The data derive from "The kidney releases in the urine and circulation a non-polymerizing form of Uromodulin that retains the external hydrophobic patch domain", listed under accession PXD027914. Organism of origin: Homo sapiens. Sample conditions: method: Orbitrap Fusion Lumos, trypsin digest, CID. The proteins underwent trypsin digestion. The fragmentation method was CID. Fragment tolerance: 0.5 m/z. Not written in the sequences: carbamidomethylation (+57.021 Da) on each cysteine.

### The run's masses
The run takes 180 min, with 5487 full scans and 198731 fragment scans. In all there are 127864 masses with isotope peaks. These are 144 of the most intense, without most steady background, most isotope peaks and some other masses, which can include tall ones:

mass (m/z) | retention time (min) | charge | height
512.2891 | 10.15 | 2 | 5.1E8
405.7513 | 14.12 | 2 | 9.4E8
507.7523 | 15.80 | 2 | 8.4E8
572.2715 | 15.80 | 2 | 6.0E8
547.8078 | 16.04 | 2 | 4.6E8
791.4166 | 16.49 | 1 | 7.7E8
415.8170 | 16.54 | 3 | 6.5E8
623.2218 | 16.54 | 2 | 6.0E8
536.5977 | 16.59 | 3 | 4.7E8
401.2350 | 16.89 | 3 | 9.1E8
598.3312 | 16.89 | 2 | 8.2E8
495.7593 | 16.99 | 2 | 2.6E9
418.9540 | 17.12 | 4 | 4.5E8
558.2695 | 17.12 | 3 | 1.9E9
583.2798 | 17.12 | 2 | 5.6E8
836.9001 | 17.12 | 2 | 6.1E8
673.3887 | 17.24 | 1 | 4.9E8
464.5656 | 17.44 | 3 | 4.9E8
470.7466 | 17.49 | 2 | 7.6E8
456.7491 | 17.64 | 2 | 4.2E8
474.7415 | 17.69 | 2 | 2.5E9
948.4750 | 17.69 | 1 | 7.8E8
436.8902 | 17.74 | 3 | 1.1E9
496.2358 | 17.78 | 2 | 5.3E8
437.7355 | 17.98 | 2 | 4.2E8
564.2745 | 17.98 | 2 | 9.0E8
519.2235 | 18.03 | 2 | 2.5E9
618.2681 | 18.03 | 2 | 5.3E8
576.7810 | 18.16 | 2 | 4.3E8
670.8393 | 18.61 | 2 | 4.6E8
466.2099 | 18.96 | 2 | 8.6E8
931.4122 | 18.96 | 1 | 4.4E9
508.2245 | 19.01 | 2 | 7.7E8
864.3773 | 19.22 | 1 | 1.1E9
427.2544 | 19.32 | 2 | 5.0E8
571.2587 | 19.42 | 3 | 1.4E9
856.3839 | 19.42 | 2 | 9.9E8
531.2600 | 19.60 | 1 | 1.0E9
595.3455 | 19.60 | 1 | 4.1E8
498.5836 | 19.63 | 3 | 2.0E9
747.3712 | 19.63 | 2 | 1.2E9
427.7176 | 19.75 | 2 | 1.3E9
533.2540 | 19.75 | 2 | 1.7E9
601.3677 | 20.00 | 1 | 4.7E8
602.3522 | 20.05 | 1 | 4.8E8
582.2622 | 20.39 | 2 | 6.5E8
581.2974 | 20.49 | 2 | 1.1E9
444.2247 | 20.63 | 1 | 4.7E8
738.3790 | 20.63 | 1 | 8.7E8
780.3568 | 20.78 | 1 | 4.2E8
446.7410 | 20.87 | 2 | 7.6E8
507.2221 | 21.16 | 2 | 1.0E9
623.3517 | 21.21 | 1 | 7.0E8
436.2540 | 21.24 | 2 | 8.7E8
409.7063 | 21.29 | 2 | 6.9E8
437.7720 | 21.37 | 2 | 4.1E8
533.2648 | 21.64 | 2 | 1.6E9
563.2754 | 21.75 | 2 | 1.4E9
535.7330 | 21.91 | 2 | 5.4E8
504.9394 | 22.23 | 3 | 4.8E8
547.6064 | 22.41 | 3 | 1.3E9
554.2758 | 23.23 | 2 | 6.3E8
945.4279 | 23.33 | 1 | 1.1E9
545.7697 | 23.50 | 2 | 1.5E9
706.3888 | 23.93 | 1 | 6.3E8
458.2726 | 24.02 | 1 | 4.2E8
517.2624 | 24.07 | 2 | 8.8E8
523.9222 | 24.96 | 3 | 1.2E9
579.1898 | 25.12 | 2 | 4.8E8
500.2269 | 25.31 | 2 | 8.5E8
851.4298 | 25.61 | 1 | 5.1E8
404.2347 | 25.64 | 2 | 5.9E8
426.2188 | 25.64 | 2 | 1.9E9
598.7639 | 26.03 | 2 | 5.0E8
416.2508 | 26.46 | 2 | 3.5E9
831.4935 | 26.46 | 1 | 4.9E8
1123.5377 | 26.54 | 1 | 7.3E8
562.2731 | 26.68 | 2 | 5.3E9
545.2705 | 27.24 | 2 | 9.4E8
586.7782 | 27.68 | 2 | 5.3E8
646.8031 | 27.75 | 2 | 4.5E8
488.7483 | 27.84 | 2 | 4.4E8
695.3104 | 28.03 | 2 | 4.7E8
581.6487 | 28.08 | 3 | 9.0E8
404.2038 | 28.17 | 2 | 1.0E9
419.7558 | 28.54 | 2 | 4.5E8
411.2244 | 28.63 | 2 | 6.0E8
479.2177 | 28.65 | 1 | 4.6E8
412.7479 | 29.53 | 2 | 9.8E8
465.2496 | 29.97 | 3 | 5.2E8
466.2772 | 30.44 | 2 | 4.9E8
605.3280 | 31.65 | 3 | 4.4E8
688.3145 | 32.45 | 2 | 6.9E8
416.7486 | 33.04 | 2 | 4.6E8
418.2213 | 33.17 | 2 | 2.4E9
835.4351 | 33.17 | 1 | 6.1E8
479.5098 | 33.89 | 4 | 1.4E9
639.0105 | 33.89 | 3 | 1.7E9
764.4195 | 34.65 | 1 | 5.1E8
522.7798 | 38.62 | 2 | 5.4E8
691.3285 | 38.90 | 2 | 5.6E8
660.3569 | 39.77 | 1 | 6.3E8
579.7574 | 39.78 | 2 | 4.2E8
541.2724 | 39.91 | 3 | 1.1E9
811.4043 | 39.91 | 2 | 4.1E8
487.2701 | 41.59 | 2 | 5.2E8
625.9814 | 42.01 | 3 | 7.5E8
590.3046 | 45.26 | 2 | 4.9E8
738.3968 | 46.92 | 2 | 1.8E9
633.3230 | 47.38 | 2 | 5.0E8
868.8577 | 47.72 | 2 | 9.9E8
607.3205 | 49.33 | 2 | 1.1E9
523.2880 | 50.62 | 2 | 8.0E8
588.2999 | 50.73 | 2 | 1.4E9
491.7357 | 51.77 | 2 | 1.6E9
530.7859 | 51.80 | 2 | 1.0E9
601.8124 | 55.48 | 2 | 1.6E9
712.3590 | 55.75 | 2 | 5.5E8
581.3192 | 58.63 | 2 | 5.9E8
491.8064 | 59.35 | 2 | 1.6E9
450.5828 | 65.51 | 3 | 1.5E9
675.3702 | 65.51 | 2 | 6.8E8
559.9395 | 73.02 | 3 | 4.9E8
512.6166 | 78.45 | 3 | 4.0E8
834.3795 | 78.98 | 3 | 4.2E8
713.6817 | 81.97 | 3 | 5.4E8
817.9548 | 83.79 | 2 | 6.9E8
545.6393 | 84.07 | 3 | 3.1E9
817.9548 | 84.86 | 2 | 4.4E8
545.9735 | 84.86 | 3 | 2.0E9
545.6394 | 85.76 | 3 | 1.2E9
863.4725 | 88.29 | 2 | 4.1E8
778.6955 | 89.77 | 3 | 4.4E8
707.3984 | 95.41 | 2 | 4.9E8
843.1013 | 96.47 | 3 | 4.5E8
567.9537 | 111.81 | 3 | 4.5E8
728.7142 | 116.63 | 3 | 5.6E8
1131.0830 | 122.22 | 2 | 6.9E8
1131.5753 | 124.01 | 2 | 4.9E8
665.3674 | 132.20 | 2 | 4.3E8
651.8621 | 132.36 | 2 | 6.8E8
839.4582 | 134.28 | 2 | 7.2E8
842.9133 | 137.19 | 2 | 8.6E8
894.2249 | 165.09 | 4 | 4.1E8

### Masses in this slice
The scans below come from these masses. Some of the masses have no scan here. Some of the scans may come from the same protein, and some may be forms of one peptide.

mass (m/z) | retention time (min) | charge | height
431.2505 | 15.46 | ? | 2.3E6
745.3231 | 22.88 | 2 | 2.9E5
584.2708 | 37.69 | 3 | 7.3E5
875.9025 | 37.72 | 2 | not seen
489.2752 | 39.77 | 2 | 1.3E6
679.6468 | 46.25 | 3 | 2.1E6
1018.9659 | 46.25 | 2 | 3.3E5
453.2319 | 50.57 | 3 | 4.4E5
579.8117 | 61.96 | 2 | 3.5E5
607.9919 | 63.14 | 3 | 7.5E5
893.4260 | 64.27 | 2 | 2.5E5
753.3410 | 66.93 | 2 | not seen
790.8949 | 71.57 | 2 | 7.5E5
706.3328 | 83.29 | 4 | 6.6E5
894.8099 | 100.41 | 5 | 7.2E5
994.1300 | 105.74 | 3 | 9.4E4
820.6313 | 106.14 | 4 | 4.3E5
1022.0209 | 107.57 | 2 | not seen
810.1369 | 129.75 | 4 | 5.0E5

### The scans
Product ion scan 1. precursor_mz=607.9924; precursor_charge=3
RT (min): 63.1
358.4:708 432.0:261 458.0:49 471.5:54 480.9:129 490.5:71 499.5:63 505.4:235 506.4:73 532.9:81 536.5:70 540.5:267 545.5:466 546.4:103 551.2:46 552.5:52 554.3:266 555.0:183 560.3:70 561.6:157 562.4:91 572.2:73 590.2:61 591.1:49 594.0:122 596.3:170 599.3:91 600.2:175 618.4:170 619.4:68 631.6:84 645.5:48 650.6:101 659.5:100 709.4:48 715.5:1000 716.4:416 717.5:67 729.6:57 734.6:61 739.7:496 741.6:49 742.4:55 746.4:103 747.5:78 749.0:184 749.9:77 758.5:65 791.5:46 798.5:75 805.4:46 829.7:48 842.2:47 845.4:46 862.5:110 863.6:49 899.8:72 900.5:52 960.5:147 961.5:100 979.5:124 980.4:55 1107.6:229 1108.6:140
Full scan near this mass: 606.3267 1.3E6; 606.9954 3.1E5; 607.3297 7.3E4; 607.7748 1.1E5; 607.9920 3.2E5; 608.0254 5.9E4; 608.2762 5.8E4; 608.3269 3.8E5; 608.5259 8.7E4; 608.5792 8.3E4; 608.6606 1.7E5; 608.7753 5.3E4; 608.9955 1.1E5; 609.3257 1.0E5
What each peak is: y5 (505.4) | y6 (618.4) | y7 (715.5) | y7²⁺ (358.4) | y8 (862.5) | y8²⁺ (432.0) | y10²⁺ (532.9) | b7 (758.5) | b8 (845.4) | b9 (960.5) | b9²⁺ (480.9) | b10 (1107.6) | b12²⁺ (659.5) | b10-H2O²⁺ (545.5) | b11-H2O²⁺ (594.0) | b12-H2O²⁺ (650.6) | b10²⁺ or b5-H2O (554.3) | y5 M+1 (506.4) | y6 M+1 (619.4) | y7 M+1 (716.4) | y8 M+1 (863.6) | b9 M+1 (961.5) | b10 M+1 (1108.6)
Proposed peptide: LKTQTN[Deamidated]ASDFPIGTSLK
Match probability: 0.80
Next best: LKTQ[Deamidated]TNASDFPIGTSLK, 0.15
Positional isomers that this scan does not fully resolve.

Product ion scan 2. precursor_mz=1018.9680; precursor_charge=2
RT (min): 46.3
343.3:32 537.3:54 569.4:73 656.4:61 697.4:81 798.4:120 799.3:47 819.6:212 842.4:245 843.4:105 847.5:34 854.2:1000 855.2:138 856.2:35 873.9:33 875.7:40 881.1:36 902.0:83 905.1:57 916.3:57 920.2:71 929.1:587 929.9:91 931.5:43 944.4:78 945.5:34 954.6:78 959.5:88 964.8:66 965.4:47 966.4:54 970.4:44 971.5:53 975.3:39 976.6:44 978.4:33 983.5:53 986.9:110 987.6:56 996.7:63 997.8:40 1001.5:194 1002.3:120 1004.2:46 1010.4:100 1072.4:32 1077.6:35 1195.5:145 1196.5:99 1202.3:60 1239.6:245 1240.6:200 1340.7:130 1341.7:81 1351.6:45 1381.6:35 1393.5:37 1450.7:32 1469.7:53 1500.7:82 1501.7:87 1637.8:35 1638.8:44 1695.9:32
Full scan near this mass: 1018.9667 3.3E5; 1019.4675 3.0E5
What each peak is: y3 (343.3) | y5 (569.4) | y6 (656.4) | y7 (842.4) | y11 (1239.6) | y12 (1340.7) | y13 (1500.7) | y14 (1637.8) | y14²⁺ (819.6) | b6 (537.3) | b7 (697.4) | b8 (798.4) | b12 (1195.5) | b13 (1381.6) | b14-H2O (1450.7) | b8 M+1 (799.3) | y7 M+1 (843.4) | b12 M+1 (1196.5) | y11 M+1 (1240.6) | y12 M+1 (1341.7) | y13 M+1 (1501.7) | y14 M+1 (1638.8)
Proposed peptide: GAASLHCTPQGDWSPEAPR
Match probability: 0.99

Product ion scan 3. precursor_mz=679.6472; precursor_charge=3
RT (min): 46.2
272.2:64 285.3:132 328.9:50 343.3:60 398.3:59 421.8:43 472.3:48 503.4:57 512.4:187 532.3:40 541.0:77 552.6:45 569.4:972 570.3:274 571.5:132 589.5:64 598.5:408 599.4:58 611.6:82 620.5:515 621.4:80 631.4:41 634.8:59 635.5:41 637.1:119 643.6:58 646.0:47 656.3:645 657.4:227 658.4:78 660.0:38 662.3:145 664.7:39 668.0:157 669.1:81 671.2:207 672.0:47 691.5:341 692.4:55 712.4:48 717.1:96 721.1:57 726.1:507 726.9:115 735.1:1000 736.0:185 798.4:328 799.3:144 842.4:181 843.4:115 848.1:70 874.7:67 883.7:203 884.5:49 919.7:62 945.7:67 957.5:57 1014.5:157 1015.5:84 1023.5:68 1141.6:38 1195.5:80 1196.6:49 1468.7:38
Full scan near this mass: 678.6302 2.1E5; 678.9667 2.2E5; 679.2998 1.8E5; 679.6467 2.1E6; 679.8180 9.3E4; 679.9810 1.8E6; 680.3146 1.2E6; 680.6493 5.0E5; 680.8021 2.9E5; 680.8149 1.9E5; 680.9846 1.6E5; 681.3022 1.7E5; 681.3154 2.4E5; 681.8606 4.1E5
Same neutral mass as scan 2, at another charge and at about the same time. Shared peaks include scan 2's b8, b12, y3, y5, y6 and y7.
What each peak is: y2 (272.2) | y3 (343.3) | y4 (472.3) | y5 (569.4) | y5²⁺ (285.3) | y6 (656.3) | y6²⁺ (328.9) | y7 (842.4) | y7²⁺ (421.8) | y8 (957.5) | y9 (1014.5) | y11²⁺ (620.5) | y12²⁺ (671.2) | y16²⁺ (919.7) | y17³⁺ (637.1) | b8 (798.4) | b10 (1023.5) | b10²⁺ (512.4) | b12 (1195.5) | b12²⁺ (598.5) | b13²⁺ (691.5) | b14 (1468.7) | b14²⁺ (735.1) | b16²⁺ (848.1) | b17²⁺ (883.7) | y11-H2O²⁺ (611.6) | b10-H2O²⁺ (503.4) | b14-H2O²⁺ (726.1) | y5 M+1 (570.3) | y6 M+1 (657.4) | b8 M+1 (799.3) | y7 M+1 (843.4) | y9 M+1 (1015.5) | b12 M+1 (1196.6)
Proposed peptide: GAASLHCTPQGDWSPEAPR
Match probability: 0.99

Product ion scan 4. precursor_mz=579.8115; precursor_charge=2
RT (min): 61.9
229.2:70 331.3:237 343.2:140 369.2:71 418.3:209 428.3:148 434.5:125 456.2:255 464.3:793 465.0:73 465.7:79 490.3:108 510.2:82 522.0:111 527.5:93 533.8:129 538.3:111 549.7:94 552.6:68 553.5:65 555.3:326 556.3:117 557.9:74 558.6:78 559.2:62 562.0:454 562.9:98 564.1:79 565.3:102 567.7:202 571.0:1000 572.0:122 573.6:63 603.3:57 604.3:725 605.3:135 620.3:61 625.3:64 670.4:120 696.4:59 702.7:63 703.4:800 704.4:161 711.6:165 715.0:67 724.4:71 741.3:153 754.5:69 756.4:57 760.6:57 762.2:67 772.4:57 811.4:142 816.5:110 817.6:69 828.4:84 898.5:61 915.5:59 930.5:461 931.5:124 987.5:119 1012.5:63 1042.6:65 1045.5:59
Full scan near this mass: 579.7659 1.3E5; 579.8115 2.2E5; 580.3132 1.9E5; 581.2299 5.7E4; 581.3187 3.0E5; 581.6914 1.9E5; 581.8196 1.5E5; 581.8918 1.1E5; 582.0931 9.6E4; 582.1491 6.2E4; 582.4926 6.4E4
What each peak is: y3 (331.3) | y4 (418.3) | y5 (604.3) | y6 (703.4) | y7 (816.5) | y8 (930.5) | y9 (1045.5) | b2 (229.2) | b3 (343.2) | b4 (456.2) | b5 (555.3) | b6 (741.3) | b7 (828.4) | b8 (915.5) | b9 (1012.5) | b5-NH3 (538.3) | b6-NH3 (724.4) | b7-NH3 (811.4) | b8-NH3 (898.5) | a4 (428.3) | parent-H2O²⁺ (571.0) | b5 M+1 (556.3) | y5 M+1 (605.3) | y6 M+1 (704.4) | y7 M+1 (817.6) | y8 M+1 (931.5)
Proposed peptide: LDNLVWSSPK
Match probability: 0.99

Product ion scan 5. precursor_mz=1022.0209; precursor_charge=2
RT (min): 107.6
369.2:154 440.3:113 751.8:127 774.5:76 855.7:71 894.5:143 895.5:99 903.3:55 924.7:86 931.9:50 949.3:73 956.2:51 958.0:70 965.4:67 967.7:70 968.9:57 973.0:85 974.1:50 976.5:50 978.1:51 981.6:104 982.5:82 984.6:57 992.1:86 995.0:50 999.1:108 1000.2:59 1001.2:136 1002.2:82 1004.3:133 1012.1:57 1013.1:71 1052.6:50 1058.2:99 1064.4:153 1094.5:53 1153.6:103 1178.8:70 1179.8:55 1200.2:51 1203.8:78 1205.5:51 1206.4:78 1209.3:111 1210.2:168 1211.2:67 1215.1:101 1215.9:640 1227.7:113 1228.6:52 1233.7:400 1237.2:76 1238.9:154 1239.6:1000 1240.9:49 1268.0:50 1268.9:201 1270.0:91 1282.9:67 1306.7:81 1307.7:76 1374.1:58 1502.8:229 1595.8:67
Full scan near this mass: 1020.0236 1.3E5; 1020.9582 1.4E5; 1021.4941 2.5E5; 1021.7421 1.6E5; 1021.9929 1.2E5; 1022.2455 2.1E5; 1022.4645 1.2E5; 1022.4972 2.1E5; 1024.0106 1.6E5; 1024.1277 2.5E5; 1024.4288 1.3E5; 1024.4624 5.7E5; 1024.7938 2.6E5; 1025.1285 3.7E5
What each peak is: y10 (1094.5) | y14 (1502.8) | y14²⁺ (751.8) | y18²⁺ (965.4) | b13 (1306.7) | parent-H2O²⁺ (1013.1) | b13 M+1 (1307.7)
Proposed peptide: IPCGLPPTIANGDFISTNR
Match probability: 0.40

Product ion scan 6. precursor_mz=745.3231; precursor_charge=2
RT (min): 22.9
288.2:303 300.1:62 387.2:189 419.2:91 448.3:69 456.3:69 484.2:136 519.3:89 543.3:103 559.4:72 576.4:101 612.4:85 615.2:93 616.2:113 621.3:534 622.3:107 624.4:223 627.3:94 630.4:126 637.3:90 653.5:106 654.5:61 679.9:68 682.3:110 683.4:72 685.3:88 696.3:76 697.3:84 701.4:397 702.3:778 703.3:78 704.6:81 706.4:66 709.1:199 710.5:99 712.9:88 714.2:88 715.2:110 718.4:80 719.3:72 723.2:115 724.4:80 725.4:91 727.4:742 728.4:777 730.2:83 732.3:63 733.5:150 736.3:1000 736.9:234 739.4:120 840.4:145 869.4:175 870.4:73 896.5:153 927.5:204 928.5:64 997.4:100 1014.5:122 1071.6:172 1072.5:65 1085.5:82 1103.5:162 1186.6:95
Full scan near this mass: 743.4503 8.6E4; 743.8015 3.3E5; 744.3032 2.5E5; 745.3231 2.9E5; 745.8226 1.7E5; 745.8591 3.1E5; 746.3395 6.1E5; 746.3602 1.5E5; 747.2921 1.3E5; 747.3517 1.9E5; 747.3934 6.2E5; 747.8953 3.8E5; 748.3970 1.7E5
What each peak is: y3 (387.2) | y5 (621.3) | y7 (896.5) | y8 (997.4) | y10²⁺ (624.4) | b7 (869.4) | b9 (1103.5) | y6-H2O (718.4) | b9-H2O (1085.5) | y5 M+1 (622.3) | b7 M+1 (870.4)
Proposed peptide: EISYTCDPHPDR
Match probability: 0.99

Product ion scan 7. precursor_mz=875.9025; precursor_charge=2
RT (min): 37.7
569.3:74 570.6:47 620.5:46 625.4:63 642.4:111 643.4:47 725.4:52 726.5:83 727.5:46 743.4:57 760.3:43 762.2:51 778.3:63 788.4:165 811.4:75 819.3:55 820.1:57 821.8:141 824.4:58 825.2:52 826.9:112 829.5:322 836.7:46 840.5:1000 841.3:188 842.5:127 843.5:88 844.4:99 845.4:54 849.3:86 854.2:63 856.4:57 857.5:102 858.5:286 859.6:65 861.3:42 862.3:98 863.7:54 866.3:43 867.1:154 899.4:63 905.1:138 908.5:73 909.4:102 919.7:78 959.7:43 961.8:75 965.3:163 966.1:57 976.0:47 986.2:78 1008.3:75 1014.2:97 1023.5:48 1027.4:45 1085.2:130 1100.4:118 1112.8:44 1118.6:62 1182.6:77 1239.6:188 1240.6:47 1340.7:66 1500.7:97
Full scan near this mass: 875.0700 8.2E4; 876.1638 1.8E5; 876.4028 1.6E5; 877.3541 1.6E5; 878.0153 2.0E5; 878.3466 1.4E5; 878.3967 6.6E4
Against scan 3, the neutral mass is about 286.13 Da lighter. The peaks in common include that scan's y5, y7 and y11²⁺. Shifted by that mass: scan 3's b12 to 909.4 (b8 here), b14 to 1182.6 (b10 here).
What each peak is: y5 (569.3) | y7 (842.5) | y11 (1239.6) | y11²⁺ (620.5) | y12 (1340.7) | y13 (1500.7) | b8 (909.4) | b10 (1182.6) | y7-H2O (824.4) | parent-H2O²⁺ (867.1) | y7 M+1 (843.5) | y11 M+1 (1240.6)
Proposed peptide: LHCTPQGDWSPEAPR
Match probability: 0.99

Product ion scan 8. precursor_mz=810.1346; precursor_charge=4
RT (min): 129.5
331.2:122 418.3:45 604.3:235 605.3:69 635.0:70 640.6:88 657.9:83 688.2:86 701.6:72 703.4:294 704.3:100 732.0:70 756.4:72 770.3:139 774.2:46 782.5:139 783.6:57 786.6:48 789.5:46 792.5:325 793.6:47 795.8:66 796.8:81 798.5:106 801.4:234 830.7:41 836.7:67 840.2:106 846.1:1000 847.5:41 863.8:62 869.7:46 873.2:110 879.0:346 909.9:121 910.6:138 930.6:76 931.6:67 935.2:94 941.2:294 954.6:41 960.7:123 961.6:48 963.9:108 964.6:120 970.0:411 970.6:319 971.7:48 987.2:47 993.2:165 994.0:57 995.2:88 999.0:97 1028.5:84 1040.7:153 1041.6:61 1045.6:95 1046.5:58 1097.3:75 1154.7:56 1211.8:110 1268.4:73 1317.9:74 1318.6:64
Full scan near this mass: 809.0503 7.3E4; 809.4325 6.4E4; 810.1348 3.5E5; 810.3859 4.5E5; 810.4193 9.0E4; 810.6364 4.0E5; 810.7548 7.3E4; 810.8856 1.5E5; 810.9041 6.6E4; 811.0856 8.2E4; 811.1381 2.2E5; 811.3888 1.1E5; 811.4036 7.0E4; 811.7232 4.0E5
Relative to scan 4, the neutral mass is about 2078.90 Da heavier. The peaks in common include that scan's y3, y4, y5, y6, y8 and y9.
What each peak is: y3 (331.2) | y4 (418.3) | y5 (604.3) | y6 (703.4) | y8 (930.6) | y9 (1045.6) | y11 (1318.6) | b14²⁺ (909.9) | b15²⁺ (960.7) | b16²⁺ (1040.7) | b17²⁺ (1097.3) | b18²⁺ (1154.7) | b18³⁺ (770.3) | b19²⁺ (1211.8) | b20²⁺ (1268.4) | b20³⁺ (846.1) | b21²⁺ (1317.9) | b21³⁺ (879.0) | b23³⁺ (970.0) | b24³⁺ (999.0) | y7-H2O (798.5) | y9-NH3 (1028.5) | y5 M+1 (605.3) | y6 M+1 (704.3) | y9 M+1 (1046.5)
Proposed peptide: YECRPEYYGRPFSITCLDNLVWSSPK
Match probability: 0.99

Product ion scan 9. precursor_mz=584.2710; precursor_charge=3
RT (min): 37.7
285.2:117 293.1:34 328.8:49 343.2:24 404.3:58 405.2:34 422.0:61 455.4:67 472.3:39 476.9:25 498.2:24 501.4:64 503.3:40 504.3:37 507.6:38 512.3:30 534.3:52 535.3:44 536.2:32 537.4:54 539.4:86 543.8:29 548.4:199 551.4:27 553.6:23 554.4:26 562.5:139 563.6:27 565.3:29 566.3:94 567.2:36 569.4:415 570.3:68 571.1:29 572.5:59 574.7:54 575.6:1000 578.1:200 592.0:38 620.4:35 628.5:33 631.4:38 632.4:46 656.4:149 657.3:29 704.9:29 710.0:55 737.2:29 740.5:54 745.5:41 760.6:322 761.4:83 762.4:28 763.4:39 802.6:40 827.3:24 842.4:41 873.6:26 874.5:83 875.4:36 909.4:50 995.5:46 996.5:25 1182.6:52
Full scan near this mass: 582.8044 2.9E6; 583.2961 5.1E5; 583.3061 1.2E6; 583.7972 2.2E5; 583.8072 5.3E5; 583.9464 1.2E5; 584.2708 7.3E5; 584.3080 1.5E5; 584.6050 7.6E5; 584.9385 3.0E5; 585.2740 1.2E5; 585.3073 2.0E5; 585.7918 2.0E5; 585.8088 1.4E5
The same neutral mass as scan 7, in a different charge state and at about the same time. Recurring here: scan 7's b8, b10, y5, y7 and y11²⁺.
What each peak is: y3 (343.2) | y4 (472.3) | y5 (569.4) | y5²⁺ (285.2) | y6 (656.4) | y7 (842.4) | y7²⁺ (422.0) | y11²⁺ (620.4) | b4 (512.3) | b6 (737.2) | b8 (909.4) | b9²⁺ (548.4) | b10 (1182.6) | b12²⁺ (704.9) | b13²⁺ (740.5) | b9-H2O²⁺ (539.4) | y5 M+1 (570.3) | y6 M+1 (657.3)
Proposed peptide: LHCTPQGDWSPEAPR
Match probability: 0.99

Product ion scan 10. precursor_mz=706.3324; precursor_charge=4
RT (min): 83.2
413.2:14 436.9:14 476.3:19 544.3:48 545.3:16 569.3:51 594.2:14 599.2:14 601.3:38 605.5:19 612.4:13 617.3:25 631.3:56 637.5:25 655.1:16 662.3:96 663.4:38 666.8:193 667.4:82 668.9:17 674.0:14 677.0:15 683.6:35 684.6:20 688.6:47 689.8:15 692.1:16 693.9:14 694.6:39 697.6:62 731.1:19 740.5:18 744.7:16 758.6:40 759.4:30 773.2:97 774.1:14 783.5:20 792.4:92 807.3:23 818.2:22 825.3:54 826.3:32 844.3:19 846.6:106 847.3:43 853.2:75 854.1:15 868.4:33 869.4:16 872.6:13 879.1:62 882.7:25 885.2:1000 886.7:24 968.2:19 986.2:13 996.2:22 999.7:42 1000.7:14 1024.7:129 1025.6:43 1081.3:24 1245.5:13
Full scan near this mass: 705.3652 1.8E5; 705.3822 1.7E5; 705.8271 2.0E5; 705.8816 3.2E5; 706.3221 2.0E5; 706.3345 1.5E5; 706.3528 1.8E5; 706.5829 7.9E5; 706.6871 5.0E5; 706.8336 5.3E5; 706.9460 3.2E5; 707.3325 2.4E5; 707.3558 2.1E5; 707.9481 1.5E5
What each peak is: y6 (662.3) | y16²⁺ (882.7) | y18²⁺ (999.7) | y18³⁺ (666.8) | y21³⁺ (792.4) | y22³⁺ (846.6) | y23³⁺ (885.2) | b7 (825.3) | b18²⁺ (1024.7) | b7-H2O (807.3) | y6 M+1 (663.4) | b7 M+1 (826.3)
Proposed peptide: AVN[Deamidated]YTCDPHPDRGTSFDLIGESTIR
Match probability: 0.80

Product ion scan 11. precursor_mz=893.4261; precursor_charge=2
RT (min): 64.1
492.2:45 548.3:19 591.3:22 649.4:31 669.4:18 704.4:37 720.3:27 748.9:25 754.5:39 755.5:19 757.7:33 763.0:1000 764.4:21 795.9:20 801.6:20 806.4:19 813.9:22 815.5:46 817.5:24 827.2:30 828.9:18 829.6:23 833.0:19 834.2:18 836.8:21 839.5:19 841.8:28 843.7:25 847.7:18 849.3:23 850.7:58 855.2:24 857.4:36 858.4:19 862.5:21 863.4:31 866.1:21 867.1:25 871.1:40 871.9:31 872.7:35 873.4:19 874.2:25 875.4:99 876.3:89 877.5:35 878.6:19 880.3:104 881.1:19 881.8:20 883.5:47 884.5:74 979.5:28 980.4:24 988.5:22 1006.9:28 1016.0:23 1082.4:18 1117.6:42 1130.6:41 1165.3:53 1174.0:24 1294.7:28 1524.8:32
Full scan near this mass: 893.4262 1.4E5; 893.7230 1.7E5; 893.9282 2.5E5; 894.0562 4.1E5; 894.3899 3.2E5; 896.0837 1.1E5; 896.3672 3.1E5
What each peak is: y4 (492.2) | y5 (591.3) | y6 (704.4) | y7 (817.5) | y9 (988.5) | y10 (1117.6) | y14 (1524.8) | y14²⁺ (763.0) | b12 (1294.7) | y8-NH3 (857.4) | y8-NH3 M+1 (858.4)
Proposed peptide: CTPPNVENGILVSDN[Deamidated]R
Match probability: 0.98

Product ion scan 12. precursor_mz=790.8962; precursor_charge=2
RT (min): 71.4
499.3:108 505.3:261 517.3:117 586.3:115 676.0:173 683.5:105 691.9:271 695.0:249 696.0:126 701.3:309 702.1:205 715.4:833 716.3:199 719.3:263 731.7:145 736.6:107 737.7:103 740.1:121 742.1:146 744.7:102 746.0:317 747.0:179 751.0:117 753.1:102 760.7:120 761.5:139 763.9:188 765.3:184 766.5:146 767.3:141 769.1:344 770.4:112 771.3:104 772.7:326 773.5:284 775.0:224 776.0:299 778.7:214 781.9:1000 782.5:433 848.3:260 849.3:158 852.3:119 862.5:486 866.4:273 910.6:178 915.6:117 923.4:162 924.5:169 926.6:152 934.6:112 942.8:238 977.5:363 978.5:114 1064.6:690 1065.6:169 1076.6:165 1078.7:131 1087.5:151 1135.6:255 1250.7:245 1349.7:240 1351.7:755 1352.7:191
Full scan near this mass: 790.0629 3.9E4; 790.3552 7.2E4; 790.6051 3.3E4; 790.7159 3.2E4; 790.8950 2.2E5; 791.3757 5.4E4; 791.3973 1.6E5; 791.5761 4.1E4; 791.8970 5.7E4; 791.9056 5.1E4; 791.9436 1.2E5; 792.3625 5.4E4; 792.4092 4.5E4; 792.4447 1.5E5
What each peak is: y5 (505.3) | y7 (715.4) | y8 (862.5) | y9 (977.5) | y10 (1064.6) | y11 (1135.6) | y12 (1250.7) | y13 (1351.7) | b5 (517.3) | b7 (719.3) | b8 (866.4) | b10 (1076.6) | b5-H2O (499.3) | b6-H2O (586.3) | b7-H2O (701.3) | b8-H2O (848.3) | parent-H2O²⁺ (781.9) | y7 M+1 (716.3) | y9 M+1 (978.5) | y10 M+1 (1065.6) | y13 M+1 (1352.7)
Proposed peptide: TQTN[Deamidated]ASDFPIGTSLK
Match probability: 0.98

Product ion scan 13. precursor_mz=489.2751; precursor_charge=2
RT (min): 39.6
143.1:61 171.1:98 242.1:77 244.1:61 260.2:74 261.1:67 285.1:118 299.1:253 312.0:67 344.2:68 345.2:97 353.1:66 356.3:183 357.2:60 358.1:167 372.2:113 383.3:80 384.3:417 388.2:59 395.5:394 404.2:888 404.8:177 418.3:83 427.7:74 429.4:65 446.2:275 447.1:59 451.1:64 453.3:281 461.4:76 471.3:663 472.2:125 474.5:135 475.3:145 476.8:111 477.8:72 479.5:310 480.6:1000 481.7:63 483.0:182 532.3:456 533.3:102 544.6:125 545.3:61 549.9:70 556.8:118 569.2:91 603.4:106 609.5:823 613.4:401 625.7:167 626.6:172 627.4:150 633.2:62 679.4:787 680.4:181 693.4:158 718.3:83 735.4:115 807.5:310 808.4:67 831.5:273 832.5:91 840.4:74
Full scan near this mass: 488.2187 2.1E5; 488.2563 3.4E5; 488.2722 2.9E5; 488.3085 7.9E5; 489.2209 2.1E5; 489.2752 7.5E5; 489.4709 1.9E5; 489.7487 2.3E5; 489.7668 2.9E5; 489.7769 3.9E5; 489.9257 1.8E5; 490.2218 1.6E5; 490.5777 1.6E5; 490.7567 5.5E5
What each peak is: y2 (260.2) | y3 (388.2) | y4 (475.3) | y5 (532.3) | y6 (679.4) | y7 (807.5) | y7²⁺ (404.2) | b2 (171.1) | b3 (299.1) | b4 (446.2) | b7 (718.3) | b8 (831.5) | y2-H2O (242.1) | b4-NH3 (429.4) | a2 (143.1) | a4 (418.3) | parent-H2O²⁺ (480.6) | b4 M+1 (447.1) | y5 M+1 (533.3) | y6 M+1 (680.4) | y7 M+1 (808.4) | b8 M+1 (832.5)
Proposed peptide: GIQFGSQIK
Match probability: 0.99

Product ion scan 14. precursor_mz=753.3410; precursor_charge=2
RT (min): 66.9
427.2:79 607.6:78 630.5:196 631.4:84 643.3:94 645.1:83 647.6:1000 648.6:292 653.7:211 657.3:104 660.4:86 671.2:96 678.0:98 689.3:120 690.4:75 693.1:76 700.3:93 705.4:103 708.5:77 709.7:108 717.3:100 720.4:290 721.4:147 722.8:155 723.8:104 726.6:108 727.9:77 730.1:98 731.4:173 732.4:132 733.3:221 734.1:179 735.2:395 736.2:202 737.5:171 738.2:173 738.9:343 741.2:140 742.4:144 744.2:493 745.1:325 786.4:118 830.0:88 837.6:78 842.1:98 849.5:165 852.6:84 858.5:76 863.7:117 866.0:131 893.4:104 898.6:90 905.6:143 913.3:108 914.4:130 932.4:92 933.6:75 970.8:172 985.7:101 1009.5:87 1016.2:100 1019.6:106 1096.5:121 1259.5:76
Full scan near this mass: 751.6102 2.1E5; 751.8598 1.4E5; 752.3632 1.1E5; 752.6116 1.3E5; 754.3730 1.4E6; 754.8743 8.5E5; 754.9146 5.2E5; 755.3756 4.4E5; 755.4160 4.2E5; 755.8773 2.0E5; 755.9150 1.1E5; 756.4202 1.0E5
What each peak is: y6 (720.4) | y7 (849.5) | y8 (1009.5) | y9 (1096.5) | y10 (1259.5) | y10²⁺ (630.5) | b5 (657.3) | b6 (786.4) | parent-H2O²⁺ (744.2) | y6 M+1 (721.4)
Proposed peptide: VFYSCEPGYDLR
Match probability: 0.80

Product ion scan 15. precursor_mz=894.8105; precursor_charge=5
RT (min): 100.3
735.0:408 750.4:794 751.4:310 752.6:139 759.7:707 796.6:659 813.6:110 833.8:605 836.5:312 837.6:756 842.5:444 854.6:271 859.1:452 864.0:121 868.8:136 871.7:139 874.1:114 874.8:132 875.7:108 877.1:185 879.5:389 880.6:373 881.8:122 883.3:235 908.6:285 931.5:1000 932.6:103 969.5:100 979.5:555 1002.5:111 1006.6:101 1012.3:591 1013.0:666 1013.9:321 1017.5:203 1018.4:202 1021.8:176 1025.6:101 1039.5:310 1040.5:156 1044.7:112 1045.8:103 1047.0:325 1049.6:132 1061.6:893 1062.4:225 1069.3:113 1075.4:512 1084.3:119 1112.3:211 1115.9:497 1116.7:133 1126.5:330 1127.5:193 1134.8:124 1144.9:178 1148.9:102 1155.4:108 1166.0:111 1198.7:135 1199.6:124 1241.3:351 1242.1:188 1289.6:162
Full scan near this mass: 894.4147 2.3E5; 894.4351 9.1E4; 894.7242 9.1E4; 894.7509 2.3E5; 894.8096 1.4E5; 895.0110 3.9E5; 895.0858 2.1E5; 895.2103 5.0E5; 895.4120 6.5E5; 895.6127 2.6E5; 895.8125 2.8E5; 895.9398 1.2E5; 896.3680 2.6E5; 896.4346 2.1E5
What each peak is: y6 (750.4) | y7 (879.5) | y8 (1039.5) | y9 (1126.5) | y10 (1289.6) | b9-NH3 or y17²⁺ (1017.5) | y6 M+1 (751.4) | y8 M+1 (1040.5) | y9 M+1 (1127.5)
Proposed peptide: VCQPPPEILHGEHTLSHQDNFSPGQEVFYSCEPSYDLR
Match probability: 0.90

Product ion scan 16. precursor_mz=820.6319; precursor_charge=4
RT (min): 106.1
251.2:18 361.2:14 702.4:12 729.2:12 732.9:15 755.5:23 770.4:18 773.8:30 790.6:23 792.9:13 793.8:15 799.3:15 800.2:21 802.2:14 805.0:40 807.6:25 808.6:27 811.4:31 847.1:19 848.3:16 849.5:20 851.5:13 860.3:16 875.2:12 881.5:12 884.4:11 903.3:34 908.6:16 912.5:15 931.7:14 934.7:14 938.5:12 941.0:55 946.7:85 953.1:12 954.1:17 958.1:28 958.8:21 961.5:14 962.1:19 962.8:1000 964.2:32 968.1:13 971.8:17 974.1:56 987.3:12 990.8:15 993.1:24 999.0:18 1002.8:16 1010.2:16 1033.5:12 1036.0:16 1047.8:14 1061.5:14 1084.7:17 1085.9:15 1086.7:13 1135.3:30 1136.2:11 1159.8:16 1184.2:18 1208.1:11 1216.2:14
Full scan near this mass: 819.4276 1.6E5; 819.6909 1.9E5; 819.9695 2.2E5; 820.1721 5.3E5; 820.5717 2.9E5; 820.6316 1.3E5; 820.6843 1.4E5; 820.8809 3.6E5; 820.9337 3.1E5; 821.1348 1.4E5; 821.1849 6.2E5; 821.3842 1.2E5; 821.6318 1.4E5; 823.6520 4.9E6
What each peak is: y7 (849.5) | y8 (962.8) | b22³⁺ (811.4) | b24³⁺ (903.3) | b25³⁺ (941.0) | b26³⁺ (974.1) | b14-H2O²⁺ (808.6)
Proposed peptide: TSFHN[Deamidated]GTVVTYQCHTGPDGEQLFELVGER
Match probability: 0.50

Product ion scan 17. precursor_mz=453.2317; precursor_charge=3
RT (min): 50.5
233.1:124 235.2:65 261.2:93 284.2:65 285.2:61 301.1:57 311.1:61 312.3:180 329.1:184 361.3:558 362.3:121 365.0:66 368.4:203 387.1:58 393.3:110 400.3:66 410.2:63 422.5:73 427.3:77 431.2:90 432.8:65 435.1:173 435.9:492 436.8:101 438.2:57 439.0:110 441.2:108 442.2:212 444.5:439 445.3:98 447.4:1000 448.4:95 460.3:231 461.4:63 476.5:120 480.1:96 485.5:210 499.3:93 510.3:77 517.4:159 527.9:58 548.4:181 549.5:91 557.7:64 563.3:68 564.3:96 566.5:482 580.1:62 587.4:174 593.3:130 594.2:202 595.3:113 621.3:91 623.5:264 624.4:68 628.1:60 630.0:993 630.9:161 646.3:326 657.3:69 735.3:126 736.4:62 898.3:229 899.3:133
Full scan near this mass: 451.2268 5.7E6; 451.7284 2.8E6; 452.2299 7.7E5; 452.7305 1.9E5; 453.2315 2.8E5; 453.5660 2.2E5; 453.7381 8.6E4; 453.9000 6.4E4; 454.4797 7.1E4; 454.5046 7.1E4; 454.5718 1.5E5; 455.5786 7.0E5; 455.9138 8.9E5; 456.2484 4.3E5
What each peak is: y3 (361.3) | y4 (460.3) | y5 (623.5) | y5²⁺ (312.3) | y8²⁺ (480.1) | y9²⁺ (548.4) | y10²⁺ (630.0) | b3 (400.3) | b4 (563.3) | b6 (735.3) | b6²⁺ (368.4) | b7 (898.3) | b8²⁺ (499.3) | a2 (235.2) | parent-H2O³⁺ (447.4) | y3 M+1 (362.3) | y4 M+1 (461.4) | y5 M+1 (624.4) | b6 M+1 (736.4) | b7 M+1 (899.3)
Proposed peptide: VYHYGDYVTLK
Match probability: 0.99

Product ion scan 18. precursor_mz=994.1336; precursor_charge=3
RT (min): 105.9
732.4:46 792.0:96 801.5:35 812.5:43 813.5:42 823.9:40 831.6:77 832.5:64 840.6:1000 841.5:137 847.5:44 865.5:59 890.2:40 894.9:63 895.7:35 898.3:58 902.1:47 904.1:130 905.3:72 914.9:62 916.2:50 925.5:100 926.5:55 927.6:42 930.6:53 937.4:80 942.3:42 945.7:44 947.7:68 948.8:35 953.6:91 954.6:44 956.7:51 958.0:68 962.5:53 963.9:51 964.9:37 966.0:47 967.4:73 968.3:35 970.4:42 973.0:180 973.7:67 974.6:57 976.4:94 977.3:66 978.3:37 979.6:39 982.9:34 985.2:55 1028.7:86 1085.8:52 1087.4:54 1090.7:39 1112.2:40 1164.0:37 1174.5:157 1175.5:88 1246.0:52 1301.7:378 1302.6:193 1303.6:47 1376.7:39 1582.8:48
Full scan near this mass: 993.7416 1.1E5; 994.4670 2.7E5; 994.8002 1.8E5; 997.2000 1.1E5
What each peak is: y9 (1087.4) | y10 (1174.5) | y14 (1582.8) | y14²⁺ (792.0) | y15²⁺ (840.6) | y18²⁺ (1028.7) | b7 (812.5) | b8 (925.5) | b11 (1301.7) | b15²⁺ (847.5) | b16²⁺ (904.1) | b20²⁺ (1090.7) | y17-NH3²⁺ or y17-H2O²⁺ (976.4) | b8 M+1 (926.5) | y10 M+1 (1175.5) | b11 M+1 (1302.6)
Proposed peptide: KAPICEIISCEPPPTISNGDFYSNN[Deamidated]R
Match probability: 0.45
Next best: KAPICEIISCEPPPTISNGDFYSN[Deamidated]NR, 0.45
Positional isomers that this scan does not fully resolve.

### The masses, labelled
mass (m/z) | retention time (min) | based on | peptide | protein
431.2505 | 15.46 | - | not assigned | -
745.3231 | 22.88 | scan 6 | EISYTCDPHPDR | CR1
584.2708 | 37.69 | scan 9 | LHCTPQGDWSPEAPR | CR1
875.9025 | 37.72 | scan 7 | LHCTPQGDWSPEAPR | CR1
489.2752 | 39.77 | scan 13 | GIQFGSQIK | CR1
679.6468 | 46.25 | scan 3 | GAASLHCTPQGDWSPEAPR | CR1
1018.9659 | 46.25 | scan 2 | GAASLHCTPQGDWSPEAPR | CR1
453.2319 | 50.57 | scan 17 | VYHYGDYVTLK | CR1
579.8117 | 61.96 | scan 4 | LDNLVWSSPK | CR1
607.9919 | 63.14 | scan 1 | LKTQTN[Deamidated]ASDFPIGTSLK (site uncertain) | CR1
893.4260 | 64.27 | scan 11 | CTPPNVENGILVSDN[Deamidated]R | CR1 (or a close relative)
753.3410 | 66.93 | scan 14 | VFYSCEPGYDLR (uncertain) | CR1 (or a close relative), if the peptide is right
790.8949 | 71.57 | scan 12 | TQTN[Deamidated]ASDFPIGTSLK | CR1
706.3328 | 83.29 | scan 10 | AVN[Deamidated]YTCDPHPDRGTSFDLIGESTIR (uncertain) | CR1, if the peptide is right
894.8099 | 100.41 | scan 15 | VCQPPPEILHGEHTLSHQDNFSPGQEVFYSCEPSYDLR | CR1
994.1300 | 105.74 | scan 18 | KAPICEIISCEPPPTISNGDFYSNN[Deamidated]R (site uncertain) | CR1
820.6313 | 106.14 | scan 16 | TSFHN[Deamidated]GTVVTYQCHTGPDGEQLFELVGER (uncertain) | CR1, if the peptide is right
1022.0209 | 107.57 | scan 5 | IPCGLPPTIANGDFISTNR (only a guess) | CR1, if the peptide is right
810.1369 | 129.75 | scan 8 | YECRPEYYGRPFSITCLDNLVWSSPK | CR1

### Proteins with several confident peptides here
- Scans 1, 2, 3, 4, 6, 7, 8, 9, 11, 12, 13, 15, 17 and 18: 12 peptides of Complement receptor type 1 (CR1, P17927). These scans cover residues 120-128, 238-253, 504-546, 1234-1252, 1345-1356, 1510-1535, 1649-1686 and 1927-1937 of its 2039 residues. 1 of the peptides could also come from a close relative. Scans 5, 10, 14 and 16 may belong here too.